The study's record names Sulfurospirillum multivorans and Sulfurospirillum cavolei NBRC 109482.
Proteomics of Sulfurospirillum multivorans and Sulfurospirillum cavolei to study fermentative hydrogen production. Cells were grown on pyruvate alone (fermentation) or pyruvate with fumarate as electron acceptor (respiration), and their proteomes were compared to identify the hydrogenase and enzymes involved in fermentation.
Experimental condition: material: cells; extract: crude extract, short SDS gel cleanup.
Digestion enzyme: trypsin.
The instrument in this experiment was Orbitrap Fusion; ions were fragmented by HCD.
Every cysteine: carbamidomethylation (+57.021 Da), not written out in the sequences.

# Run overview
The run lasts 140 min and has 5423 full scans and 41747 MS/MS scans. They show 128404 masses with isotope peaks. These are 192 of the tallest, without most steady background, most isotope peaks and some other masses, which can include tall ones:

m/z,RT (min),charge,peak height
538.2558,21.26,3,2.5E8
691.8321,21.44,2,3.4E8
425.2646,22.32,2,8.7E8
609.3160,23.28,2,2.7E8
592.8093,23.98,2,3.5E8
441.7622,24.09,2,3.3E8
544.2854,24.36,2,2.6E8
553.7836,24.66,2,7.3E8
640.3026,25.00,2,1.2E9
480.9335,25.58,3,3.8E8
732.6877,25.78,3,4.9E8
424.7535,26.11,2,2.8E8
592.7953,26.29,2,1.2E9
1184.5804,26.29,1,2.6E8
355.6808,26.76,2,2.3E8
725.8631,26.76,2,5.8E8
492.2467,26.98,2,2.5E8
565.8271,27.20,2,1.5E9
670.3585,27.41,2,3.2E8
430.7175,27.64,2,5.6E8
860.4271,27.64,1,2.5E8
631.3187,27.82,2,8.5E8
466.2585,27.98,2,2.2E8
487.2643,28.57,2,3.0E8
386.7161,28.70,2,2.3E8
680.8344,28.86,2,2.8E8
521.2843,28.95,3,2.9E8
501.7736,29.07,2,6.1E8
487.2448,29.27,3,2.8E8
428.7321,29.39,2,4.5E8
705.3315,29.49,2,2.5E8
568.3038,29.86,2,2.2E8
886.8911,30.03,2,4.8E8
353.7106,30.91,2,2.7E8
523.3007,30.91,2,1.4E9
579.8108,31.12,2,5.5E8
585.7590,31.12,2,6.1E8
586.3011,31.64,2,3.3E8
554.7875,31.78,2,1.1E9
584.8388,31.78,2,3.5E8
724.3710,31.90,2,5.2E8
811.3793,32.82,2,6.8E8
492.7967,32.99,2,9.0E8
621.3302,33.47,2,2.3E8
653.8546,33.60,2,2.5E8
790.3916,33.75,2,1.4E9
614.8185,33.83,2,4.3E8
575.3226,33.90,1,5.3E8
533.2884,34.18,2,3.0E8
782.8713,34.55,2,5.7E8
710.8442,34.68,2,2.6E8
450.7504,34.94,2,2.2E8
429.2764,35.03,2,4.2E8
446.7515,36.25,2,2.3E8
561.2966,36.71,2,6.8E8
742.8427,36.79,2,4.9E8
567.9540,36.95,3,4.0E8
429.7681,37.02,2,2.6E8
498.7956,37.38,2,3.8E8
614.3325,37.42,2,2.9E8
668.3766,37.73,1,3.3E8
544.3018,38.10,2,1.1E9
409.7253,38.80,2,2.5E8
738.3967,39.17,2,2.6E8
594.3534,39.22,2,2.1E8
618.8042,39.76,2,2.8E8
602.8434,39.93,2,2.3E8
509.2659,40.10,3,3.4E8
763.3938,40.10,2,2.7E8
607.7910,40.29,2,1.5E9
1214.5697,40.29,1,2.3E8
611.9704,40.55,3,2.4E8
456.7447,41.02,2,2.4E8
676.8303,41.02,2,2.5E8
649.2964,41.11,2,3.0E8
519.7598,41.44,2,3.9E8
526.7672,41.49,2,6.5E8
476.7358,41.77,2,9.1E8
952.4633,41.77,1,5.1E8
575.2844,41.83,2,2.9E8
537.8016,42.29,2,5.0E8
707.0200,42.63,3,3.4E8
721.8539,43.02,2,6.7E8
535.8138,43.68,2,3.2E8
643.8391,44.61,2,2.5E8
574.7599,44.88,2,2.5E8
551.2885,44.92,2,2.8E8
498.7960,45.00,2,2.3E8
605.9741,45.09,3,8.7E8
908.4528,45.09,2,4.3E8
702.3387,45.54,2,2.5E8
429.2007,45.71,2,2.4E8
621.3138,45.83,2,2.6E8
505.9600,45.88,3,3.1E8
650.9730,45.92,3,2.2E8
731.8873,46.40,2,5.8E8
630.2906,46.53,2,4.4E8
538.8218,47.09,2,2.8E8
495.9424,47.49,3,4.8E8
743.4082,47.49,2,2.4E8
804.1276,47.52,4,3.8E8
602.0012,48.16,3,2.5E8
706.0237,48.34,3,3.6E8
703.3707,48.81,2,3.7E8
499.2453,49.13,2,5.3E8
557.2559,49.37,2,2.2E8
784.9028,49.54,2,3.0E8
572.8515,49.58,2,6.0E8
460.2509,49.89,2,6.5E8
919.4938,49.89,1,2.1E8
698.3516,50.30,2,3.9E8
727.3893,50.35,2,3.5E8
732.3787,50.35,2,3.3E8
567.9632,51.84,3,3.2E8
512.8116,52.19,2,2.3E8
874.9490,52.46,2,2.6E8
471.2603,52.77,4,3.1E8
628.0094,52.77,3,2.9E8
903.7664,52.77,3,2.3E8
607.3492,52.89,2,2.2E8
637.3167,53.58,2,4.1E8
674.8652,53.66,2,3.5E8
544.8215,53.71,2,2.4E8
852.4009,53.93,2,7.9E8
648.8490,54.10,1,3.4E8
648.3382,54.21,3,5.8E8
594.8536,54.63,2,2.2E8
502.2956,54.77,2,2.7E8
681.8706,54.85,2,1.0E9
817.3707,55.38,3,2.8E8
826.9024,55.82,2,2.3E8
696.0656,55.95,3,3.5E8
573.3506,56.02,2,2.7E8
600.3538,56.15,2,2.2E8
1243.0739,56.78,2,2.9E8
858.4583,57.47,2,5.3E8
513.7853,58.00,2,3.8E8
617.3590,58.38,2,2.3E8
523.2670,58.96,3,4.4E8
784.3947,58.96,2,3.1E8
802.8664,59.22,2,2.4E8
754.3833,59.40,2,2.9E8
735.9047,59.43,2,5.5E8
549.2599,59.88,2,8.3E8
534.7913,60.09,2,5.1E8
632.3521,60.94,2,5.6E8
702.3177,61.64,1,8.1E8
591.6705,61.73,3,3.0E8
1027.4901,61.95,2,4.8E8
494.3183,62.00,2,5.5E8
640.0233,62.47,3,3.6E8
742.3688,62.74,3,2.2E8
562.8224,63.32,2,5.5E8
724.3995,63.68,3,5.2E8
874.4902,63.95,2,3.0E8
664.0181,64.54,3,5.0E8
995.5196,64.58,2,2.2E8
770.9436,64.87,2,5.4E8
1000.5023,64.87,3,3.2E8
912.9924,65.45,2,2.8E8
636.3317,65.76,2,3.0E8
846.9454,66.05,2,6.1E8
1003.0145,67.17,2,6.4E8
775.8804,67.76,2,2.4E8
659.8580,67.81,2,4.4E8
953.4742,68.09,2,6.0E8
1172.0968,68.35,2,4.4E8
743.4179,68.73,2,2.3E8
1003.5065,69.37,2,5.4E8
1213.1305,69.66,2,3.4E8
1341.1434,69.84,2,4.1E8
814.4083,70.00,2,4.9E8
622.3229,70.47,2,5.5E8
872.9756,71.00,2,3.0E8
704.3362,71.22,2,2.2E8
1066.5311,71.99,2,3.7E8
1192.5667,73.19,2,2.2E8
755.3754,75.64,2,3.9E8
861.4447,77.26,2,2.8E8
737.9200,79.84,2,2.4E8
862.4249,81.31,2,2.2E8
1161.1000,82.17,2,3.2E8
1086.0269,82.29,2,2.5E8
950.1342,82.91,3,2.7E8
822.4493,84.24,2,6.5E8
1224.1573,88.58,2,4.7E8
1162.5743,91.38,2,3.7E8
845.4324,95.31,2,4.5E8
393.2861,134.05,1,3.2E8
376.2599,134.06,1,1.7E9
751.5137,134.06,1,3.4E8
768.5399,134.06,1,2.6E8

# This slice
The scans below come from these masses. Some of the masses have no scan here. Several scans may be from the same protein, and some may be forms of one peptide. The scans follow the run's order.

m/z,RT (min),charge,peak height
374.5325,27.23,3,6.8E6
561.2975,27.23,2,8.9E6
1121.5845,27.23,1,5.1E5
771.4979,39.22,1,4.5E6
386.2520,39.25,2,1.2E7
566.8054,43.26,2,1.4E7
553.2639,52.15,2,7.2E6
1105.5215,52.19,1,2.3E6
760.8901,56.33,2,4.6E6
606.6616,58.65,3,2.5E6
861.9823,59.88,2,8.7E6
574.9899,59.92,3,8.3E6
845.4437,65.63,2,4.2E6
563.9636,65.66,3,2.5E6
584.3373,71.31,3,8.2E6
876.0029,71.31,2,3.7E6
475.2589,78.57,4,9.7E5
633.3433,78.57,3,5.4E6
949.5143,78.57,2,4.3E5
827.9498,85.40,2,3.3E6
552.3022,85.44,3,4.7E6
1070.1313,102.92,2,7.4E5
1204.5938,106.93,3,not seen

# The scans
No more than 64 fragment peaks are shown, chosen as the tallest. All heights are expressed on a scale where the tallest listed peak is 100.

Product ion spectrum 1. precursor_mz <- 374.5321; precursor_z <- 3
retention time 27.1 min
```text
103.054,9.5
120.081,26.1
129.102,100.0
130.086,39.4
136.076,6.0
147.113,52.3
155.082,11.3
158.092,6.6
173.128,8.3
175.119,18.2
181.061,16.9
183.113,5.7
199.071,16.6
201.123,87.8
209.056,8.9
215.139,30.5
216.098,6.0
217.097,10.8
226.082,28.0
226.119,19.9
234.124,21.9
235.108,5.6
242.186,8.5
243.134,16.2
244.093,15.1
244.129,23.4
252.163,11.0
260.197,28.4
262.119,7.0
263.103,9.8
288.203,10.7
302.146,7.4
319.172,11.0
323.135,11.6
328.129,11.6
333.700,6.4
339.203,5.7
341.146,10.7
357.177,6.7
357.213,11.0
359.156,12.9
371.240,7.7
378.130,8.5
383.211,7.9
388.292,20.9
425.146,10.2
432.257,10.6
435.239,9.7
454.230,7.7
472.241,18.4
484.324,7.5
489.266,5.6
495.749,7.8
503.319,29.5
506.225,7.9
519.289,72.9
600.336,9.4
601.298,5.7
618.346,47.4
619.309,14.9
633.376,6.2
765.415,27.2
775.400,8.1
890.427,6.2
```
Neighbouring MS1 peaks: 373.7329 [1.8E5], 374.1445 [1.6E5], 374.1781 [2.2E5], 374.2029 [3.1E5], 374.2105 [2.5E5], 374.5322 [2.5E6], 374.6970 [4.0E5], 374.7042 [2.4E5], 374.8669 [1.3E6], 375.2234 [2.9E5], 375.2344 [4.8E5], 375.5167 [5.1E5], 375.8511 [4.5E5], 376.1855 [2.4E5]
Hits:
  IENFDDKIK 0.99
Assignments:
m/z 147.113: y1+
m/z 260.197: y2+
m/z 388.292: y3+
m/z 503.319: y4+
m/z 252.163: y4++
m/z 618.346: y5+
m/z 765.415: y6+
m/z 383.211: y6++
m/z 243.134: b2+
m/z 357.177: b3+
m/z 129.102: y1-H2O+
m/z 130.086: y1-NH3+
m/z 242.186: y2-H2O+
m/z 600.336: y5-H2O+
m/z 495.749: y8-H2O++
m/z 215.139: a2+
m/z 357.213: internal-DKI
m/z 359.156: internal-DDK
m/z 378.130: internal-FDD
m/z 472.241: internal-DDKI
m/z 506.225: internal-FDDK
m/z 120.081: imm(F)

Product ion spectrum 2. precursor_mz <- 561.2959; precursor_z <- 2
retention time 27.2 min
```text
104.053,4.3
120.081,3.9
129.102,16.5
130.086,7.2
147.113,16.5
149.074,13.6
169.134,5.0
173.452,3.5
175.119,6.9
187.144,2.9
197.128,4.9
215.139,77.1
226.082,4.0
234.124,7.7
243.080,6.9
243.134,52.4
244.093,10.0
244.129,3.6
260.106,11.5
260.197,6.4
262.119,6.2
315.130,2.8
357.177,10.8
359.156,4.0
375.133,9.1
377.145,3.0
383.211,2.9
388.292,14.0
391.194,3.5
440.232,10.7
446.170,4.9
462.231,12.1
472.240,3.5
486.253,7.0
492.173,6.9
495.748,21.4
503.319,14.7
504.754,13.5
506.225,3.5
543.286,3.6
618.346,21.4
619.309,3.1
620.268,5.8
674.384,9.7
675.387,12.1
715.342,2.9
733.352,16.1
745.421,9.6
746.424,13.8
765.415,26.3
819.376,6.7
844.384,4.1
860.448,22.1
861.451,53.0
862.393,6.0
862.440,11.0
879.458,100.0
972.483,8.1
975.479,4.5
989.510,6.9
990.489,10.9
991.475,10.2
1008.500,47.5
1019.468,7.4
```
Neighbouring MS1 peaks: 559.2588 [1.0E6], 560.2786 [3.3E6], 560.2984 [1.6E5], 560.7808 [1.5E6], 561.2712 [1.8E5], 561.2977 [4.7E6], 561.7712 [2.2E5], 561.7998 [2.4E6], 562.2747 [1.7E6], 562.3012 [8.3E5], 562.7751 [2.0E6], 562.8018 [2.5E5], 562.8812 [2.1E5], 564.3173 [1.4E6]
The same neutral mass as scan 1, at another charge and at about the same time. Shared peaks include that scan's b3+, y1+, y2+, y3+, y4+, y5+, y6+ and y6++.
Hits:
  IENFDDKIK 0.99
Assignments:
m/z 147.113: y1+
m/z 260.197: y2+
m/z 388.292: y3+
m/z 503.319: y4+
m/z 618.346: y5+
m/z 765.415: y6+
m/z 383.211: y6++
m/z 879.458: y7+
m/z 440.232: y7++
m/z 1008.500: y8+
m/z 504.754: y8++
m/z 243.134: b2+
m/z 357.177: b3+
m/z 862.393: b7+
m/z 975.479: b8+
m/z 129.102: y1-H2O+
m/z 130.086: y1-NH3+
m/z 861.451: y7-H2O+
m/z 990.489: y8-H2O+
m/z 991.475: y8-NH3+
m/z 495.748: y8-H2O++
m/z 844.384: b7-H2O+
m/z 215.139: a2+
m/z 226.082: internal-EN-H2O
m/z 234.124: internal-NF-CO
m/z 244.093: internal-EN
m/z 244.129: internal-DK
m/z 262.119: internal-NF
m/z 359.156: internal-DDK
m/z 377.145: internal-NFD
m/z 472.240: internal-DDKI
m/z 492.173: internal-NFDD
m/z 506.225: internal-FDDK
m/z 120.081: imm(F)

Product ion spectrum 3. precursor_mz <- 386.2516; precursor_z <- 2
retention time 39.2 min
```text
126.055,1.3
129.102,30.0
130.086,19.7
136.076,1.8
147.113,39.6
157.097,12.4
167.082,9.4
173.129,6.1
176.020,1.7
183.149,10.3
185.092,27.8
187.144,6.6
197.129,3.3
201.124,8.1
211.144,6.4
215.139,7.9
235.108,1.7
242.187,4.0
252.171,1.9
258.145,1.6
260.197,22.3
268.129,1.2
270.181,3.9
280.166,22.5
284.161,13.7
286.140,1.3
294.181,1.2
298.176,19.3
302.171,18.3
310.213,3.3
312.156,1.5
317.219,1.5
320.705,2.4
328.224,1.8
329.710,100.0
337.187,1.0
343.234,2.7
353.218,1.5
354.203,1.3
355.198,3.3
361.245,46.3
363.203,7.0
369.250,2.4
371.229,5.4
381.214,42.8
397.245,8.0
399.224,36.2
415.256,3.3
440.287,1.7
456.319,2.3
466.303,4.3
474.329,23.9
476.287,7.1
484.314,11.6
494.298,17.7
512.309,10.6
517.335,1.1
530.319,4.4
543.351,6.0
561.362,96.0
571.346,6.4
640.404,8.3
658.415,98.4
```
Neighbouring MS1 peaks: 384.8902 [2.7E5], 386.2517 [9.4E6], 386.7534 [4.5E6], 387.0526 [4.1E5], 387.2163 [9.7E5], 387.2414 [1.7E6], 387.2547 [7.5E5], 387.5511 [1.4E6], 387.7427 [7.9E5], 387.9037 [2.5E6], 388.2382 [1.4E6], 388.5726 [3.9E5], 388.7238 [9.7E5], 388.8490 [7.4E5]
Hits:
  IPSITLK 0.99
Assignments:
m/z 147.113: y1+
m/z 260.197: y2+
m/z 361.245: y3+
m/z 474.329: y4+
m/z 561.362: y5+
m/z 658.415: y6+
m/z 329.710: y6++
m/z 211.144: b2+
m/z 298.176: b3+
m/z 512.309: b5+
m/z 129.102: y1-H2O+
m/z 130.086: y1-NH3+
m/z 242.187: y2-H2O+
m/z 343.234: y3-H2O+
m/z 456.319: y4-H2O+
m/z 543.351: y5-H2O+
m/z 640.404: y6-H2O+
m/z 320.705: y6-H2O++
m/z 280.166: b3-H2O+
m/z 494.298: b5-H2O+
m/z 183.149: a2+
m/z 270.181: a3+
m/z 484.314: a5+
m/z 157.097: internal-PS-CO
m/z 167.082: internal-PS-H2O
m/z 173.129: internal-SI-CO
m/z 185.092: internal-PS
m/z 187.144: internal-IT-CO
m/z 197.129: internal-IT-H2O
m/z 201.124: internal-SI
m/z 215.139: internal-IT
m/z 284.161: internal-SIT-H2O
m/z 302.171: internal-SIT
m/z 310.213: internal-ITL-H2O
m/z 328.224: internal-ITL
m/z 399.224: internal-PSIT
m/z 415.256: internal-SITL

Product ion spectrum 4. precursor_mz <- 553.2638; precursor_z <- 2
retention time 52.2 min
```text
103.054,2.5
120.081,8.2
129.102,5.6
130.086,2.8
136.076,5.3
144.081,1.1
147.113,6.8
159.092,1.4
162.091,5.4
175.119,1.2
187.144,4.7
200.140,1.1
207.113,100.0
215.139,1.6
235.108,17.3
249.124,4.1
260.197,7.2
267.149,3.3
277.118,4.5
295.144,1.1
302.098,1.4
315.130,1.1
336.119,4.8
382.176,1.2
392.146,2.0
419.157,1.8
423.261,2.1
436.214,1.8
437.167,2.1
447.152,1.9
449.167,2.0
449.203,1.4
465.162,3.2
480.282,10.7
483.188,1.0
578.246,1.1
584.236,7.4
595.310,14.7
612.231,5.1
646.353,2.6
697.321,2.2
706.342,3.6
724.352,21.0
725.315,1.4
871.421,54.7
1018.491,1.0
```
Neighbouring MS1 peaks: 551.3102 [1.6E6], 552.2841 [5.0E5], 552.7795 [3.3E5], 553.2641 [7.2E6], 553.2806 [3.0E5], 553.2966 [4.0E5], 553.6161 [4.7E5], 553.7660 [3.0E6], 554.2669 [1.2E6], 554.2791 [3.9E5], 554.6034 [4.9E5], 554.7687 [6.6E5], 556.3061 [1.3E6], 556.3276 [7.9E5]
Hits:
  SFFEDGYIK 0.99
Assignments:
m/z 147.113: y1+
m/z 260.197: y2+
m/z 423.261: y3+
m/z 480.282: y4+
m/z 595.310: y5+
m/z 724.352: y6+
m/z 871.421: y7+
m/z 436.214: y7++
m/z 1018.491: y8+
m/z 235.108: b2+
m/z 382.176: b3+
m/z 129.102: y1-H2O+
m/z 130.086: y1-NH3+
m/z 706.342: y6-H2O+
m/z 207.113: a2+
m/z 249.124: internal-FE-CO
m/z 267.149: internal-FF-CO
m/z 277.118: internal-FE
m/z 295.144: internal-FF
m/z 302.098: internal-EDG
m/z 336.119: internal-DGY
m/z 392.146: internal-FED
m/z 449.167: internal-FEDG
m/z 449.203: internal-DGYI
m/z 465.162: internal-EDGY
m/z 120.081: imm(F)
m/z 136.076: imm(Y)

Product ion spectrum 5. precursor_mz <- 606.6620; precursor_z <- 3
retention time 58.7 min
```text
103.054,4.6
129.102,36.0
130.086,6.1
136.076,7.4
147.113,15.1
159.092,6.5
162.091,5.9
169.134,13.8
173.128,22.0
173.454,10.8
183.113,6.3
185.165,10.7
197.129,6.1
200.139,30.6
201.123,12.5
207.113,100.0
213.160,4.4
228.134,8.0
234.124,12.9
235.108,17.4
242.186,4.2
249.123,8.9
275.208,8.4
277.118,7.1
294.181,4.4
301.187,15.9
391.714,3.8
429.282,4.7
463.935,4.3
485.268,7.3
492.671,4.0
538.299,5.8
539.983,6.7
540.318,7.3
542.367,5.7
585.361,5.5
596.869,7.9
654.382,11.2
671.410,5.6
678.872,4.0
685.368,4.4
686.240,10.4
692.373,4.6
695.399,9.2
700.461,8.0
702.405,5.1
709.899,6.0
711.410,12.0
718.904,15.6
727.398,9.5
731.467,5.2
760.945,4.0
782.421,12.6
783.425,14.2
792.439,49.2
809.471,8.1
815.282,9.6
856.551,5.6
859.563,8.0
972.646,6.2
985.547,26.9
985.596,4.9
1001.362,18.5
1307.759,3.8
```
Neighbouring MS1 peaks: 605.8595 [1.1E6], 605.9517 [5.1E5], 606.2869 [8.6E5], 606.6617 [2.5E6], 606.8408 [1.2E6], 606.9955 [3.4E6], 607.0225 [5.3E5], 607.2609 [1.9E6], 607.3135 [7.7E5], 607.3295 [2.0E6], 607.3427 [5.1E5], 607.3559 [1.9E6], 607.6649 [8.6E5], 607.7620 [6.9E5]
Against scan 4, this peptide measures about 712.45 Da heavier. Recurring here: that scan's b2+ and y1+. Moved by the same mass, divided by the ion's charge: scan 4's y2+ to 972.646 (y8+ here), y5+ to 1307.759 (y11+ here), y7++ to 792.439 (y13++ here).
Hits:
  SFFEDGYIKETLLKK 0.99
Assignments:
m/z 147.113: y1+
m/z 275.208: y2+
m/z 731.467: y6+
m/z 859.563: y7+
m/z 972.646: y8+
m/z 596.869: y10++
m/z 1307.759: y11+
m/z 654.382: y11++
m/z 718.904: y12++
m/z 792.439: y13++
m/z 235.108: b2+
m/z 129.102: y1-H2O+
m/z 130.086: y1-NH3+
m/z 709.899: y12-H2O++
m/z 207.113: a2+
m/z 136.076: imm(Y)

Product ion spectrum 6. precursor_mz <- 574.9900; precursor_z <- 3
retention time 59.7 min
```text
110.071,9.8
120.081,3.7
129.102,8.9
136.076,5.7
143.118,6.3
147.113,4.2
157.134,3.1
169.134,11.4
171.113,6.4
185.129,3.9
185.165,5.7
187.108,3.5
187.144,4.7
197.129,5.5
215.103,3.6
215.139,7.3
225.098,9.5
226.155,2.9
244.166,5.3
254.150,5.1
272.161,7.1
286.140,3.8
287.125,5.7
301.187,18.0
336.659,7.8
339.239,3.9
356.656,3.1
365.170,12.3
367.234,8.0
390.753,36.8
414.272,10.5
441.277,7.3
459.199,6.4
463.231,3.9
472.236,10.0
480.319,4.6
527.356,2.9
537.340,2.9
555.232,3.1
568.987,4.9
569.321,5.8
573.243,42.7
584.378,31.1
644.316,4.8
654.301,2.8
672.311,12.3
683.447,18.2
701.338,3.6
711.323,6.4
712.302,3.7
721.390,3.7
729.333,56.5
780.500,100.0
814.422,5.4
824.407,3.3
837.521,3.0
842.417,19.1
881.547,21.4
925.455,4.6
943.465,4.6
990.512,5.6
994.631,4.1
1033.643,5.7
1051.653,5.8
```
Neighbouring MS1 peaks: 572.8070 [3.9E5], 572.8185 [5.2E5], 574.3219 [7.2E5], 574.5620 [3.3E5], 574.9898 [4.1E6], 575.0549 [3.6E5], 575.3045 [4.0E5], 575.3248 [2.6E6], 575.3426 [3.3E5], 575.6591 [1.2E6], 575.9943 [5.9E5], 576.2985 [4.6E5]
Hits:
  HSSFNVGLTPVGLIGPK 0.99
Assignments:
m/z 147.113: y1+
m/z 244.166: y2+
m/z 301.187: y3+
m/z 414.272: y4+
m/z 527.356: y5+
m/z 584.378: y6+
m/z 683.447: y7+
m/z 780.500: y8+
m/z 390.753: y8++
m/z 881.547: y9+
m/z 441.277: y9++
m/z 994.631: y10+
m/z 1051.653: y11+
m/z 225.098: b2+
m/z 459.199: b4+
m/z 573.243: b5+
m/z 287.125: b5++
m/z 672.311: b6+
m/z 336.659: b6++
m/z 729.333: b7+
m/z 365.170: b7++
m/z 842.417: b8+
m/z 943.465: b9+
m/z 472.236: b9++
m/z 129.102: y1-H2O+
m/z 226.155: y2-H2O+
m/z 1033.643: y11-H2O+
m/z 555.232: b5-H2O+
m/z 654.301: b6-H2O+
m/z 711.323: b7-H2O+
m/z 712.302: b7-NH3+
m/z 356.656: b7-NH3++
m/z 824.407: b8-H2O+
m/z 925.455: b9-H2O+
m/z 463.231: b9-H2O++
m/z 644.316: a6+
m/z 701.338: a7+
m/z 814.422: a8+
m/z 568.987: parent-H2O+++
m/z 143.118: internal-GL-CO
m/z 169.134: internal-PV-CO
m/z 171.113: internal-GL
m/z 187.144: internal-LT-CO
m/z 197.129: internal-PV
m/z 215.139: internal-LT
m/z 254.150: internal-PVG
m/z 272.161: internal-GLT
m/z 367.234: internal-PVGL
m/z 480.319: internal-PVGLI
m/z 537.340: internal-PVGLIG
m/z 110.071: imm(H)
m/z 120.081: imm(F)
m/z 569.321: parent-H2O+++ isotope

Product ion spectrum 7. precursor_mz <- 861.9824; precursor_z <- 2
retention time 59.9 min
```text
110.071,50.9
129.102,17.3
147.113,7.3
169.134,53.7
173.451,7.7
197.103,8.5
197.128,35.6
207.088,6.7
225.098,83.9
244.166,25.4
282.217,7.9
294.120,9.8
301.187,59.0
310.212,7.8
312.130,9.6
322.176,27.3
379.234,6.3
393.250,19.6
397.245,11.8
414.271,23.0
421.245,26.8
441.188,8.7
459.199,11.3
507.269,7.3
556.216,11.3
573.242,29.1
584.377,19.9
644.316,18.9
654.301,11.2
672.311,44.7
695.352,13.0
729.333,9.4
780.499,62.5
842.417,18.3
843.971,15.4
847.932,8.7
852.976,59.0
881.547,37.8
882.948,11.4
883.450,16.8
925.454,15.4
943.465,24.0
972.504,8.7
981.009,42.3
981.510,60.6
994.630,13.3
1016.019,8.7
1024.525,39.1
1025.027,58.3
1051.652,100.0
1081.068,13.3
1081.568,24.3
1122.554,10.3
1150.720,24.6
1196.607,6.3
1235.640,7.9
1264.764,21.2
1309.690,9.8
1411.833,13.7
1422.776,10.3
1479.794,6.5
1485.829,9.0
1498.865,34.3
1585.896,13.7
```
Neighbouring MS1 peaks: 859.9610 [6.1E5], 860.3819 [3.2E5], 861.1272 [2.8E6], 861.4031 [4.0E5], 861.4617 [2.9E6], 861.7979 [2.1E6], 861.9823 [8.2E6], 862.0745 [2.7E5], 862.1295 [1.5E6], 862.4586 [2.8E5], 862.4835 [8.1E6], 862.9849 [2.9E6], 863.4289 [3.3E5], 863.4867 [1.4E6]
Same neutral mass as scan 6, at another charge and at about the same time. Recurring here: scan 6's y2+, y3+, y4+, y6+, y8+, y9+, y10+ and y11+.
Hits:
  HSSFNVGLTPVGLIGPK 0.99
Assignments:
m/z 147.113: y1+
m/z 244.166: y2+
m/z 301.187: y3+
m/z 414.271: y4+
m/z 584.377: y6+
m/z 780.499: y8+
m/z 881.547: y9+
m/z 994.630: y10+
m/z 1051.652: y11+
m/z 1150.720: y12+
m/z 1264.764: y13+
m/z 1411.833: y14+
m/z 1498.865: y15+
m/z 1585.896: y16+
m/z 225.098: b2+
m/z 312.130: b3+
m/z 459.199: b4+
m/z 573.242: b5+
m/z 672.311: b6+
m/z 729.333: b7+
m/z 842.417: b8+
m/z 943.465: b9+
m/z 1196.607: b12+
m/z 1309.690: b13+
m/z 1422.776: b14+
m/z 1479.794: b15+
m/z 129.102: y1-H2O+
m/z 397.245: y4-NH3+
m/z 207.088: b2-H2O+
m/z 294.120: b3-H2O+
m/z 441.188: b4-H2O+
m/z 556.216: b5-NH3+
m/z 654.301: b6-H2O+
m/z 925.454: b9-H2O+
m/z 1122.554: b11-NH3+
m/z 197.103: a2+
m/z 644.316: a6+
m/z 852.976: parent-H2O++
m/z 169.134: internal-PV-CO
m/z 197.128: internal-PV
m/z 110.071: imm(H)

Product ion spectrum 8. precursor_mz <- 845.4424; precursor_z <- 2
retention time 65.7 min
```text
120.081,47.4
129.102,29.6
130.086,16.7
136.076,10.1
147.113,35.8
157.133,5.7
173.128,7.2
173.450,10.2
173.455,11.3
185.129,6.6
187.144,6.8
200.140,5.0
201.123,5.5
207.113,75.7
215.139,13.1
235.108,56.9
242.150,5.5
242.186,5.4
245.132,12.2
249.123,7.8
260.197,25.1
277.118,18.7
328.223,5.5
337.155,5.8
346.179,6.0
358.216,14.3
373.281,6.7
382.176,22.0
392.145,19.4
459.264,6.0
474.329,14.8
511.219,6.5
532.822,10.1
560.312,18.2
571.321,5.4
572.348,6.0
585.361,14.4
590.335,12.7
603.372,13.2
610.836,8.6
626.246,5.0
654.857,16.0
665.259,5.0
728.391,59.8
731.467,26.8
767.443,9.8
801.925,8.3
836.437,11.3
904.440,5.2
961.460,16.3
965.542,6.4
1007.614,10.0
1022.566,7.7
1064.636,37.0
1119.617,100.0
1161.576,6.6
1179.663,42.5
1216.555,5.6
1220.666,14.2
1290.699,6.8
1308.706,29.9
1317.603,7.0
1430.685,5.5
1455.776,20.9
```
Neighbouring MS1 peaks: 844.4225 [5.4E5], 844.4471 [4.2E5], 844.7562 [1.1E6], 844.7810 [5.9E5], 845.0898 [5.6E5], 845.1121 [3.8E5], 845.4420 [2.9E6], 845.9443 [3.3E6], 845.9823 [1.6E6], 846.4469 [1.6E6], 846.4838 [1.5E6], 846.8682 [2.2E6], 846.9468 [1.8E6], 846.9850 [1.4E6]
Relative to scan 5, the neutral mass is about 128.09 Da lighter. Recurring here: scan 5's b2+ and y1+. Moved by the same mass, divided by the ion's charge: that scan's y6+ to 603.372 (y5+ here), y7+ to 731.467 (y6+ here), y10++ to 532.822 (y9++ here), y11+ to 1179.663 (y10+ here), y11++ to 590.335 (y10++ here).
Hits:
  SFFEDGYIKETLLK 0.99
Assignments:
m/z 147.113: y1+
m/z 260.197: y2+
m/z 373.281: y3+
m/z 474.329: y4+
m/z 603.372: y5+
m/z 731.467: y6+
m/z 1007.614: y8+
m/z 1064.636: y9+
m/z 532.822: y9++
m/z 1179.663: y10+
m/z 590.335: y10++
m/z 1308.706: y11+
m/z 654.857: y11++
m/z 1455.776: y12+
m/z 728.391: y12++
m/z 801.925: y13++
m/z 235.108: b2+
m/z 382.176: b3+
m/z 511.219: b4+
m/z 626.246: b5+
m/z 1216.555: b10+
m/z 1317.603: b11+
m/z 1430.685: b12+
m/z 129.102: y1-H2O+
m/z 130.086: y1-NH3+
m/z 242.186: y2-H2O+
m/z 585.361: y5-H2O+
m/z 1290.699: y11-H2O+
m/z 665.259: b6-H2O+
m/z 207.113: a2+
m/z 836.437: parent-H2O++
m/z 187.144: internal-TL-CO
m/z 215.139: internal-TL
m/z 249.123: internal-FE-CO
m/z 277.118: internal-FE
m/z 328.223: internal-TLL
m/z 392.145: internal-FED
m/z 120.081: imm(F)
m/z 136.076: imm(Y)
Likely interfering peptide: MLLLTPGPTPVPEAVR [z=2] - b2+ 245.132, b3+ 358.216, y5+ 571.321, b5+ 572.348, y7+ 767.443, y9+ 965.542, y10+ 1022.566, y11+ 1119.617, y12+ 1220.666

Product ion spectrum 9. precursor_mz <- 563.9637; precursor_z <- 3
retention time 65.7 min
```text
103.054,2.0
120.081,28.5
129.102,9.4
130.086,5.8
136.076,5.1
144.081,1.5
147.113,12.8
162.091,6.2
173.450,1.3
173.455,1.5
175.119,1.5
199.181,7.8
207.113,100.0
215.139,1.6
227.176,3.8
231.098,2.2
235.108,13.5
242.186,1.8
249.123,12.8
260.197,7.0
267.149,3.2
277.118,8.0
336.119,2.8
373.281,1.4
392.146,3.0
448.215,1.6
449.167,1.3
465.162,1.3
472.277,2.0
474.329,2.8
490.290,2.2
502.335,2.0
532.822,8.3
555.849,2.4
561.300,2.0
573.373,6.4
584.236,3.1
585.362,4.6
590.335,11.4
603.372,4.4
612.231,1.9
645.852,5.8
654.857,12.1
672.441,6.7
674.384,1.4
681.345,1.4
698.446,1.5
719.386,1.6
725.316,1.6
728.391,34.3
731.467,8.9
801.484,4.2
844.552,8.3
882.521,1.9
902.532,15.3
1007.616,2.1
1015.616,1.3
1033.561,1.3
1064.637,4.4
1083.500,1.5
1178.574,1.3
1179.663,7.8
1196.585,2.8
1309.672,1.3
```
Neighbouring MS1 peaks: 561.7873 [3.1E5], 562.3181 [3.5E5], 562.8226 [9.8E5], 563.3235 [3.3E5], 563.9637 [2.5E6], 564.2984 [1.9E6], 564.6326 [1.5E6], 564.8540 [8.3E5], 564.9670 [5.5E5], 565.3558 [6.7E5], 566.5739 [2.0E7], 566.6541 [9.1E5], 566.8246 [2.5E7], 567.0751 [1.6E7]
The same neutral mass as scan 8, in a different charge state and at about the same time. Recurring here: scan 8's y6+, y8+, y9+, y9++, y10+, y10++, y11++ and y12++.
Hits:
  SFFEDGYIKETLLK 0.99
Assignments:
m/z 147.113: y1+
m/z 260.197: y2+
m/z 373.281: y3+
m/z 474.329: y4+
m/z 603.372: y5+
m/z 731.467: y6+
m/z 844.552: y7+
m/z 1007.616: y8+
m/z 1064.637: y9+
m/z 532.822: y9++
m/z 1179.663: y10+
m/z 590.335: y10++
m/z 654.857: y11++
m/z 728.391: y12++
m/z 235.108: b2+
m/z 129.102: y1-H2O+
m/z 130.086: y1-NH3+
m/z 242.186: y2-H2O+
m/z 585.362: y5-H2O+
m/z 645.852: y11-H2O++
m/z 719.386: y12-H2O++
m/z 207.113: a2+
m/z 199.181: internal-LL-CO
m/z 215.139: internal-TL
m/z 227.176: internal-LL
m/z 231.098: internal-ET
m/z 249.123: internal-FE-CO
m/z 277.118: internal-FE
m/z 336.119: internal-DGY
m/z 392.146: internal-FED
m/z 449.167: internal-FEDG
m/z 465.162: internal-EDGY
m/z 472.277: internal-IKET
m/z 120.081: imm(F)
m/z 136.076: imm(Y)

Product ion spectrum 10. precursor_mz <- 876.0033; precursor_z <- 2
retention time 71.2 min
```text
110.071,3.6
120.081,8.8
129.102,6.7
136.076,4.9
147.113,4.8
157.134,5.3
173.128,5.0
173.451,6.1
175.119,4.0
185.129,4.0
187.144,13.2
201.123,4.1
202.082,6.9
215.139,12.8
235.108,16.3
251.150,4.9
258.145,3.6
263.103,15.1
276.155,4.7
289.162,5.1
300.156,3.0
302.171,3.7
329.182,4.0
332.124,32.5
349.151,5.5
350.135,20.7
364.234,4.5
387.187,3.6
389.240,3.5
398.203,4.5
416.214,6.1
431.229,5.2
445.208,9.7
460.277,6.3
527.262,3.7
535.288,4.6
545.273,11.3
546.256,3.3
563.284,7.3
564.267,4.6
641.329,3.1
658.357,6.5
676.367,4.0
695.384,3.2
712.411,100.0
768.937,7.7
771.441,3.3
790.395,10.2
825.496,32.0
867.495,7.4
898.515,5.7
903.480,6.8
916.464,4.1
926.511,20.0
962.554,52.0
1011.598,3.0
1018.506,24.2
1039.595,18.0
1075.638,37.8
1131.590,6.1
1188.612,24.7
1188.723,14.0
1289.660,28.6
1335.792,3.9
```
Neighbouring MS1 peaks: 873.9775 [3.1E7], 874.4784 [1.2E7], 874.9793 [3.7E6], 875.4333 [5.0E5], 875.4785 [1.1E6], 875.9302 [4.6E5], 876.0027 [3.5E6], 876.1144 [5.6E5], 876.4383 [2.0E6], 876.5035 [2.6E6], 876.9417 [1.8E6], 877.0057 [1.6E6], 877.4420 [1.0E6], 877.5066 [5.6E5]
Hits:
  TLNSFILHIPLNVGGR 0.99
Assignments:
m/z 175.119: y1+
m/z 289.162: y3+
m/z 712.411: y7+
m/z 825.496: y8+
m/z 962.554: y9+
m/z 1075.638: y10+
m/z 1188.723: y11+
m/z 1335.792: y12+
m/z 768.937: y14++
m/z 215.139: b2+
m/z 329.182: b3+
m/z 416.214: b4+
m/z 563.284: b5+
m/z 676.367: b6+
m/z 926.511: b8+
m/z 1039.595: b9+
m/z 695.384: y7-NH3+
m/z 398.203: b4-H2O+
m/z 545.273: b5-H2O+
m/z 546.256: b5-NH3+
m/z 658.357: b6-H2O+
m/z 771.441: b7-H2O+
m/z 187.144: a2+
m/z 535.288: a5+
m/z 898.515: a8+
m/z 1011.598: a9+
m/z 867.495: parent-NH3++
m/z 202.082: internal-NS
m/z 235.108: internal-SF
m/z 251.150: internal-LH
m/z 349.151: internal-NSF
m/z 364.234: internal-ILH
m/z 110.071: imm(H)
m/z 120.081: imm(F)

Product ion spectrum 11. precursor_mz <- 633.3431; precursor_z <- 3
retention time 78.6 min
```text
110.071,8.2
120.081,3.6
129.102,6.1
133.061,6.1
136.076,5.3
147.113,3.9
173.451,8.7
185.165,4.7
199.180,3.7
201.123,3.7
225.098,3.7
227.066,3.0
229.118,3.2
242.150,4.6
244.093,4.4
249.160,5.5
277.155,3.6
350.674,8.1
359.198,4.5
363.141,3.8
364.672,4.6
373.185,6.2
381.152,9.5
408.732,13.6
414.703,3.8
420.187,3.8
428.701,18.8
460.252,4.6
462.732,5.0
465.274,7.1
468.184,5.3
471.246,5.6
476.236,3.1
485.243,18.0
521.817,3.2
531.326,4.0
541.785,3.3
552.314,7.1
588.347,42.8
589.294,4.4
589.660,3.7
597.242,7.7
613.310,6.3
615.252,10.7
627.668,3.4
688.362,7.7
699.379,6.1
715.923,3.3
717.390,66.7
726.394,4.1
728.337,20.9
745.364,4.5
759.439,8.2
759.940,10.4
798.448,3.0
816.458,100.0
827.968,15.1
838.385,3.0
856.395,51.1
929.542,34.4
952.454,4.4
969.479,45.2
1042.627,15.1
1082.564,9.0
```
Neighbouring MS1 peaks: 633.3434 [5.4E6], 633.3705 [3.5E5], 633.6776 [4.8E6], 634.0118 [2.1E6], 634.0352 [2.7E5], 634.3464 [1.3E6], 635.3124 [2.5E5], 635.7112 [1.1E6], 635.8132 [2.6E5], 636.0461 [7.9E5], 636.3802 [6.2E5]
Hits:
  DQHSFLQLIVEGLRDK 0.99
Assignments:
m/z 147.113: y1+
m/z 531.326: y4+
m/z 588.347: y5+
m/z 717.390: y6+
m/z 359.198: y6++
m/z 816.458: y7+
m/z 408.732: y7++
m/z 929.542: y8+
m/z 465.274: y8++
m/z 1042.627: y9+
m/z 521.817: y9++
m/z 715.923: y12++
m/z 759.439: y13++
m/z 827.968: y14++
m/z 552.314: y14+++
m/z 244.093: b2+
m/z 381.152: b3+
m/z 468.184: b4+
m/z 615.252: b5+
m/z 728.337: b6+
m/z 364.672: b6++
m/z 856.395: b7+
m/z 428.701: b7++
m/z 969.479: b8+
m/z 485.243: b8++
m/z 1082.564: b9+
m/z 541.785: b9++
m/z 129.102: y1-H2O+
m/z 699.379: y6-H2O+
m/z 798.448: y7-H2O+
m/z 227.066: b2-NH3+
m/z 363.141: b3-H2O+
m/z 597.242: b5-H2O+
m/z 838.385: b7-H2O+
m/z 420.187: b7-NH3++
m/z 952.454: b8-NH3+
m/z 476.236: b8-H2O++
m/z 627.668: parent-NH3+++
m/z 201.123: internal-VE-CO
m/z 225.098: internal-HS
m/z 229.118: internal-VE
m/z 242.150: internal-LQ
m/z 110.071: imm(H)
m/z 120.081: imm(F)
m/z 759.940: y13++ isotope

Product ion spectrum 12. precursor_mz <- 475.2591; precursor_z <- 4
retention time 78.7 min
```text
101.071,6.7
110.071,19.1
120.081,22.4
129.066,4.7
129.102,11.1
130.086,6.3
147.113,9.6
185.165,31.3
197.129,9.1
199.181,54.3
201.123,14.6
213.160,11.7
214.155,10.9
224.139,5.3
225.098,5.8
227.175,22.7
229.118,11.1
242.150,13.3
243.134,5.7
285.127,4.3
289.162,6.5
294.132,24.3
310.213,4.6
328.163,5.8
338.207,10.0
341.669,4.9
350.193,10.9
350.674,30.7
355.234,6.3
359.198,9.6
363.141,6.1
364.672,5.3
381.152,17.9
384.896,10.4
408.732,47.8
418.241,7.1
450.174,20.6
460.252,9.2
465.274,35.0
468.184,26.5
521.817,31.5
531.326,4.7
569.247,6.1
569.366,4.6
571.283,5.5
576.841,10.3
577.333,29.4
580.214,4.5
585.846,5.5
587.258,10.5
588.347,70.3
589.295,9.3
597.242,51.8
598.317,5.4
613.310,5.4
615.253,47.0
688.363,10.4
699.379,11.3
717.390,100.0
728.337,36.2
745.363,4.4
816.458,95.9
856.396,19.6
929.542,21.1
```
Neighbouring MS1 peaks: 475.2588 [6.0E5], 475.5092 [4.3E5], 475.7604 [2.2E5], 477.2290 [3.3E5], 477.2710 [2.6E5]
The same neutral mass as scan 11, in a different charge state and at about the same time. Shared peaks include scan 11's y5+, y6+, y6++, y7+, y7++, y8+, y8++ and y9++.
Hits:
  DQHSFLQLIVEGLRDK 0.99
Assignments:
m/z 147.113: y1+
m/z 418.241: y3+
m/z 531.326: y4+
m/z 588.347: y5+
m/z 717.390: y6+
m/z 359.198: y6++
m/z 816.458: y7+
m/z 408.732: y7++
m/z 929.542: y8+
m/z 465.274: y8++
m/z 521.817: y9++
m/z 585.846: y10++
m/z 381.152: b3+
m/z 468.184: b4+
m/z 615.253: b5+
m/z 728.337: b6+
m/z 364.672: b6++
m/z 856.396: b7+
m/z 129.102: y1-H2O+
m/z 130.086: y1-NH3+
m/z 699.379: y6-H2O+
m/z 350.193: y6-H2O++
m/z 576.841: y10-H2O++
m/z 577.333: y10-NH3++
m/z 363.141: b3-H2O+
m/z 450.174: b4-H2O+
m/z 597.242: b5-H2O+
m/z 587.258: a5+
m/z 185.165: internal-IV-CO
m/z 199.181: internal-LI-CO
m/z 201.123: internal-VE-CO
m/z 213.160: internal-IV
m/z 214.155: internal-LQ-CO
m/z 225.098: internal-HS
m/z 227.175: internal-LI
m/z 229.118: internal-VE
m/z 242.150: internal-LQ
m/z 355.234: internal-LQL
m/z 101.071: imm(Q)
m/z 110.071: imm(H)
m/z 120.081: imm(F)

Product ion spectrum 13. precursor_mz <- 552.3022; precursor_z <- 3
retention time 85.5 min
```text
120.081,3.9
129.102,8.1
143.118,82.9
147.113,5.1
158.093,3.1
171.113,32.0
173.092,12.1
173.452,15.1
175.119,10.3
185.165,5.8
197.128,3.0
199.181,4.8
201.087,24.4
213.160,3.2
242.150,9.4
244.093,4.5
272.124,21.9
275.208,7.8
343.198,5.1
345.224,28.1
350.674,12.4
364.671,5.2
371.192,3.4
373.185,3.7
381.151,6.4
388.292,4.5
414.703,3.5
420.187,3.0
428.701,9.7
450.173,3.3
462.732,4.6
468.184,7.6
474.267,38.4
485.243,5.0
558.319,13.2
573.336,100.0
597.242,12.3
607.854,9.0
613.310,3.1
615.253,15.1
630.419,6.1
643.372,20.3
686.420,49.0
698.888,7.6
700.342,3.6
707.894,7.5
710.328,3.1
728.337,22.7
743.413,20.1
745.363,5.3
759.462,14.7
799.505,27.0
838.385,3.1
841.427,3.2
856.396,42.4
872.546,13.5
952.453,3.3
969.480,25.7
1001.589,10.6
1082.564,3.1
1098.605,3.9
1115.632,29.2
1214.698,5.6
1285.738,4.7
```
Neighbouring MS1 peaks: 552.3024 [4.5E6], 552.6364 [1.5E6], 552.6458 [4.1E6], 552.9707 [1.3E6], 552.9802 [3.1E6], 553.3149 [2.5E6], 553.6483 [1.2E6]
Relative to scan 12, this peptide measures about 243.12 Da lighter. The peaks in common include scan 12's b3+, b4+, b5+, b6+, b6++ and b7+. Moved by the same mass: that scan's y3+ to 175.119 (y1+ here), y5+ to 345.224 (y3+ here), y6+ to 474.267 (y4+ here), y7+ to 573.336 (y5+ here), y8+ to 686.420 (y6+ here).
Hits:
  DQHSFLQLIVEGLR 0.99
Assignments:
m/z 175.119: y1+
m/z 345.224: y3+
m/z 474.267: y4+
m/z 573.336: y5+
m/z 686.420: y6+
m/z 799.505: y7+
m/z 244.093: b2+
m/z 381.151: b3+
m/z 468.184: b4+
m/z 615.253: b5+
m/z 728.337: b6+
m/z 364.671: b6++
m/z 856.396: b7+
m/z 428.701: b7++
m/z 969.480: b8+
m/z 485.243: b8++
m/z 1082.564: b9+
m/z 158.093: y1-NH3+
m/z 450.173: b4-H2O+
m/z 597.242: b5-H2O+
m/z 710.328: b6-H2O+
m/z 838.385: b7-H2O+
m/z 420.187: b7-NH3++
m/z 952.453: b8-NH3+
m/z 700.342: a6+
m/z 185.165: internal-IV-CO
m/z 213.160: internal-IV
m/z 120.081: imm(F)
Likely interfering peptide: GLAEAVNELEELLKK [z=3] - y1+ 147.113, b2+ 171.113, b3+ 242.150, y2+ 275.208, b4+ 371.192, y3+ 388.292, y5+ 630.419, y6+ 759.462, y7+ 872.546, y8+ 1001.589, y9+ 1115.632, y10+ 1214.698, y11+ 1285.738

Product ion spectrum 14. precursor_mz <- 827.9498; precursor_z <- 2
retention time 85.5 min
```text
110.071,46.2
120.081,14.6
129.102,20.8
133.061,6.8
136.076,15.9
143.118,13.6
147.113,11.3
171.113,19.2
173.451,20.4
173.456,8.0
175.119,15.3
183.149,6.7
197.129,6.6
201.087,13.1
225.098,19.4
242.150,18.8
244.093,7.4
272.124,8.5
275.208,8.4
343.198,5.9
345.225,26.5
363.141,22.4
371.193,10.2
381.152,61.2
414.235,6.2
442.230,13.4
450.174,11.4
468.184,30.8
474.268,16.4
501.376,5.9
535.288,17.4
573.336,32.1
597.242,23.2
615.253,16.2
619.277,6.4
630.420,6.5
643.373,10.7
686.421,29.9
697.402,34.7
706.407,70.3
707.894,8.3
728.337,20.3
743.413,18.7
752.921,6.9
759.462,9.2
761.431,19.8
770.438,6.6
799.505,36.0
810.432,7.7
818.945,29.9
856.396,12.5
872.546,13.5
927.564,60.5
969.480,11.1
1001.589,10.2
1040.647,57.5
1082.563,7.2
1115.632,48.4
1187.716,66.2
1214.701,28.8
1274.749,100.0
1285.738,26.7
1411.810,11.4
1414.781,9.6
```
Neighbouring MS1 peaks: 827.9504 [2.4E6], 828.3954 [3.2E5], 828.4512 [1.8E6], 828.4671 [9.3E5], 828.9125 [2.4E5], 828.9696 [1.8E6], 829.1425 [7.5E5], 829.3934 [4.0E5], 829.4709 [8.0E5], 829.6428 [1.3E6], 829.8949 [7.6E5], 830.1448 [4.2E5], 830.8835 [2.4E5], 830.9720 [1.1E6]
The same neutral mass as scan 13, in a different charge state and at about the same time. Recurring here: scan 13's b8+, b9+, y1+, y3+, y4+, y5+, y6+ and y7+.
Hits:
  DQHSFLQLIVEGLR 0.99
Assignments:
m/z 175.119: y1+
m/z 345.225: y3+
m/z 474.268: y4+
m/z 573.336: y5+
m/z 686.421: y6+
m/z 799.505: y7+
m/z 927.564: y8+
m/z 1040.647: y9+
m/z 1187.716: y10+
m/z 1274.749: y11+
m/z 1411.810: y12+
m/z 706.407: y12++
m/z 770.438: y13++
m/z 244.093: b2+
m/z 381.152: b3+
m/z 468.184: b4+
m/z 615.253: b5+
m/z 728.337: b6+
m/z 856.396: b7+
m/z 969.480: b8+
m/z 1082.563: b9+
m/z 697.402: y12-H2O++
m/z 761.431: y13-H2O++
m/z 363.141: b3-H2O+
m/z 450.174: b4-H2O+
m/z 597.242: b5-H2O+
m/z 818.945: parent-H2O++
m/z 225.098: internal-HS
m/z 110.071: imm(H)
m/z 120.081: imm(F)
Likely interfering peptide: GLAEAVNELEELLKK [z=2] - y1+ 147.113, b2+ 171.113, b3+ 242.150, y2+ 275.208, b4+ 371.193, b5+ 442.230, y4+ 501.376, y5+ 630.420, y6+ 759.462, y7+ 872.546, y8+ 1001.589, y9+ 1115.632, y10+ 1214.701, y11+ 1285.738, y12+ 1414.781

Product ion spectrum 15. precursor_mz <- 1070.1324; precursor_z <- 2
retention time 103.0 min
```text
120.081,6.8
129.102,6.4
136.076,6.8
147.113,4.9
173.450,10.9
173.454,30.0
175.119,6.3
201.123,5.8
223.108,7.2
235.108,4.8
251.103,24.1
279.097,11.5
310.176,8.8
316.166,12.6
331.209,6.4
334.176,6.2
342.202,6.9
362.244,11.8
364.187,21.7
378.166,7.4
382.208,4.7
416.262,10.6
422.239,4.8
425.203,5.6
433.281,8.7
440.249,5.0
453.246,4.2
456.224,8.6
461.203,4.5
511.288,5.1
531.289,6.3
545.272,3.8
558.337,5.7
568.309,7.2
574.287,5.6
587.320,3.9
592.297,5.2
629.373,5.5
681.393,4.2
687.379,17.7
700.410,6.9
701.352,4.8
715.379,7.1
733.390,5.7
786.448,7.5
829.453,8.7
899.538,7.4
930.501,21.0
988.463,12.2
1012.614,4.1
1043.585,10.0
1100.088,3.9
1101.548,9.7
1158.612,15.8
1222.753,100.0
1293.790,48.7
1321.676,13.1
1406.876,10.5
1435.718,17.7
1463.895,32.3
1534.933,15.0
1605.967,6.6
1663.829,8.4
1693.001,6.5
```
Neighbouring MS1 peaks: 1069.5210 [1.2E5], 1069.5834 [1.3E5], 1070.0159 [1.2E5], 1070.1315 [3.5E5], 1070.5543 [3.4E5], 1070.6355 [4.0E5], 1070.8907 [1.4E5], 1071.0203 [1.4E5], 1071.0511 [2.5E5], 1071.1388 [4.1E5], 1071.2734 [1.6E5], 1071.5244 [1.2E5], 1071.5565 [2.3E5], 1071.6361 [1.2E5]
Hits:
  FSVLSAAGLAPLLLVGVDIQR 0.99
Assignments:
m/z 175.119: y1+
m/z 416.262: y3+
m/z 531.289: y4+
m/z 687.379: y6+
m/z 786.448: y7+
m/z 899.538: y8+
m/z 1012.614: y9+
m/z 1222.753: y11+
m/z 1293.790: y12+
m/z 1406.876: y13+
m/z 1463.895: y14+
m/z 1534.933: y15+
m/z 1605.967: y16+
m/z 1693.001: y17+
m/z 235.108: b2+
m/z 334.176: b3+
m/z 733.390: b8+
m/z 316.166: b3-H2O+
m/z 587.320: b6-H2O+
m/z 715.379: b8-H2O+
m/z 201.123: internal-LS
m/z 120.081: imm(F)
Likely interfering peptide: SYLIDLNYDITEAANIGVR [z=2] - b2+ 251.103, y3+ 331.209, b3+ 364.187, y5+ 558.337, b5+ 592.297, y6+ 629.373, y7+ 700.410, y8+ 829.453, y9+ 930.501, y10+ 1043.585, y11+ 1158.612, y12+ 1321.676, y13+ 1435.718, y15+ 1663.829

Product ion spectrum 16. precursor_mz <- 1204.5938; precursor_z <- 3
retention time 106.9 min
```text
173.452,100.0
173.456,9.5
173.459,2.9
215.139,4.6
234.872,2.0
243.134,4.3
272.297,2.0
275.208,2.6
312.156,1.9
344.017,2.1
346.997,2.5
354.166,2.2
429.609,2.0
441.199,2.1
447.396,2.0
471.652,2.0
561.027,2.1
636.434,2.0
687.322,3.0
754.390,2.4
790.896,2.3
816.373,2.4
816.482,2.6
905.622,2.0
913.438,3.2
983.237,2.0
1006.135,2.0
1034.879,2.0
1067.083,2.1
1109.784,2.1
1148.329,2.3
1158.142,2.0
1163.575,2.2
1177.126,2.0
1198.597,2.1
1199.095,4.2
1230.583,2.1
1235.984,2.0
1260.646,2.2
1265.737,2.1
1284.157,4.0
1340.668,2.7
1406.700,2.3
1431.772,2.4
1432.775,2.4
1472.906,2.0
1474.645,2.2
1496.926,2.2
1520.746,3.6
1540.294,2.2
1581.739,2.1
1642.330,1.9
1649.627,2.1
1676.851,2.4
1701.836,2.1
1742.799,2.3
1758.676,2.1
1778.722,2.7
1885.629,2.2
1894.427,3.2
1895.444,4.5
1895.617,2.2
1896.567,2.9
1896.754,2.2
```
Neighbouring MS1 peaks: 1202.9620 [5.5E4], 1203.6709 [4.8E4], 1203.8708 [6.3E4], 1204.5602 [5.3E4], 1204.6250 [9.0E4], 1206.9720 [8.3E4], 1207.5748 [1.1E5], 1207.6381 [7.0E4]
Hits:
  ELESLDLMNGIAFCDLIN[Deamidated]MQADSTIEALLDKK 0.35
  ELESLDLMN[Deamidated]GIAFCDLINMQADSTIEALLDKK 0.20
The peaks do not settle the modification site.
Assignments, assuming the first:
m/z 275.208: y2+
m/z 816.482: y7+
m/z 1431.772: y13+
m/z 1163.575: y20++
m/z 1199.095: y21++
m/z 1284.157: y23++
m/z 1406.700: y25++
m/z 1520.746: y27++
m/z 243.134: b2+
m/z 687.322: b6+
m/z 354.166: b3-H2O+
m/z 441.199: b4-H2O+
m/z 913.438: b8-H2O+
m/z 215.139: a2+
m/z 1198.597: parent-H2O+++
m/z 1432.775: y13+ isotope

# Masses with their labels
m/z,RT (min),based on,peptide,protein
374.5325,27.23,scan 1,IENFDDKIK,pgi
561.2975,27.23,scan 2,IENFDDKIK,pgi
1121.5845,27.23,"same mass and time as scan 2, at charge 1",IENFDDKIK,pgi
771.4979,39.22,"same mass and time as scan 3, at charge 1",IPSITLK,pgi
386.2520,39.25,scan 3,IPSITLK,pgi
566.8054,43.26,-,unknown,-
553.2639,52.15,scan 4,SFFEDGYIK,pgi
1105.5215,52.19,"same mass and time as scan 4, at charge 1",SFFEDGYIK,pgi
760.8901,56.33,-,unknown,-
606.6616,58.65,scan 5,SFFEDGYIKETLLKK,pgi
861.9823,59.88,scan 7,HSSFNVGLTPVGLIGPK,pgi
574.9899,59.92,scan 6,HSSFNVGLTPVGLIGPK,pgi
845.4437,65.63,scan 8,SFFEDGYIKETLLK,pgi
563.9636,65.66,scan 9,SFFEDGYIKETLLK,pgi
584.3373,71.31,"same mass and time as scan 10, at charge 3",TLNSFILHIPLNVGGR,pgi
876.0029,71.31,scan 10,TLNSFILHIPLNVGGR,pgi
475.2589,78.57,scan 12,DQHSFLQLIVEGLRDK,pgi
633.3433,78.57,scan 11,DQHSFLQLIVEGLRDK,pgi
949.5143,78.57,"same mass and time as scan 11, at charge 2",DQHSFLQLIVEGLRDK,pgi
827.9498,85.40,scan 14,DQHSFLQLIVEGLR,pgi
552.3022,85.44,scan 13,DQHSFLQLIVEGLR,pgi
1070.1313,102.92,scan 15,FSVLSAAGLAPLLLVGVDIQR,pgi
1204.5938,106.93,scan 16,ELESLDLMNGIAFCDLIN[Deamidated]MQADSTIEALLDKK (only a guess),"pgi, if the peptide is right"

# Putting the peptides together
- Scans 1, 2, 3, 4, 5, 6, 7, 8, 9, 10, 11, 12, 13, 14 and 15: 10 peptides of Glucose-6-phosphate isomerase (pgi, A0AA86ALY4). These scans cover residues 162-198, 209-223, 267-299 and 306-321 of its 421 residues. Scan 16 may belong here too.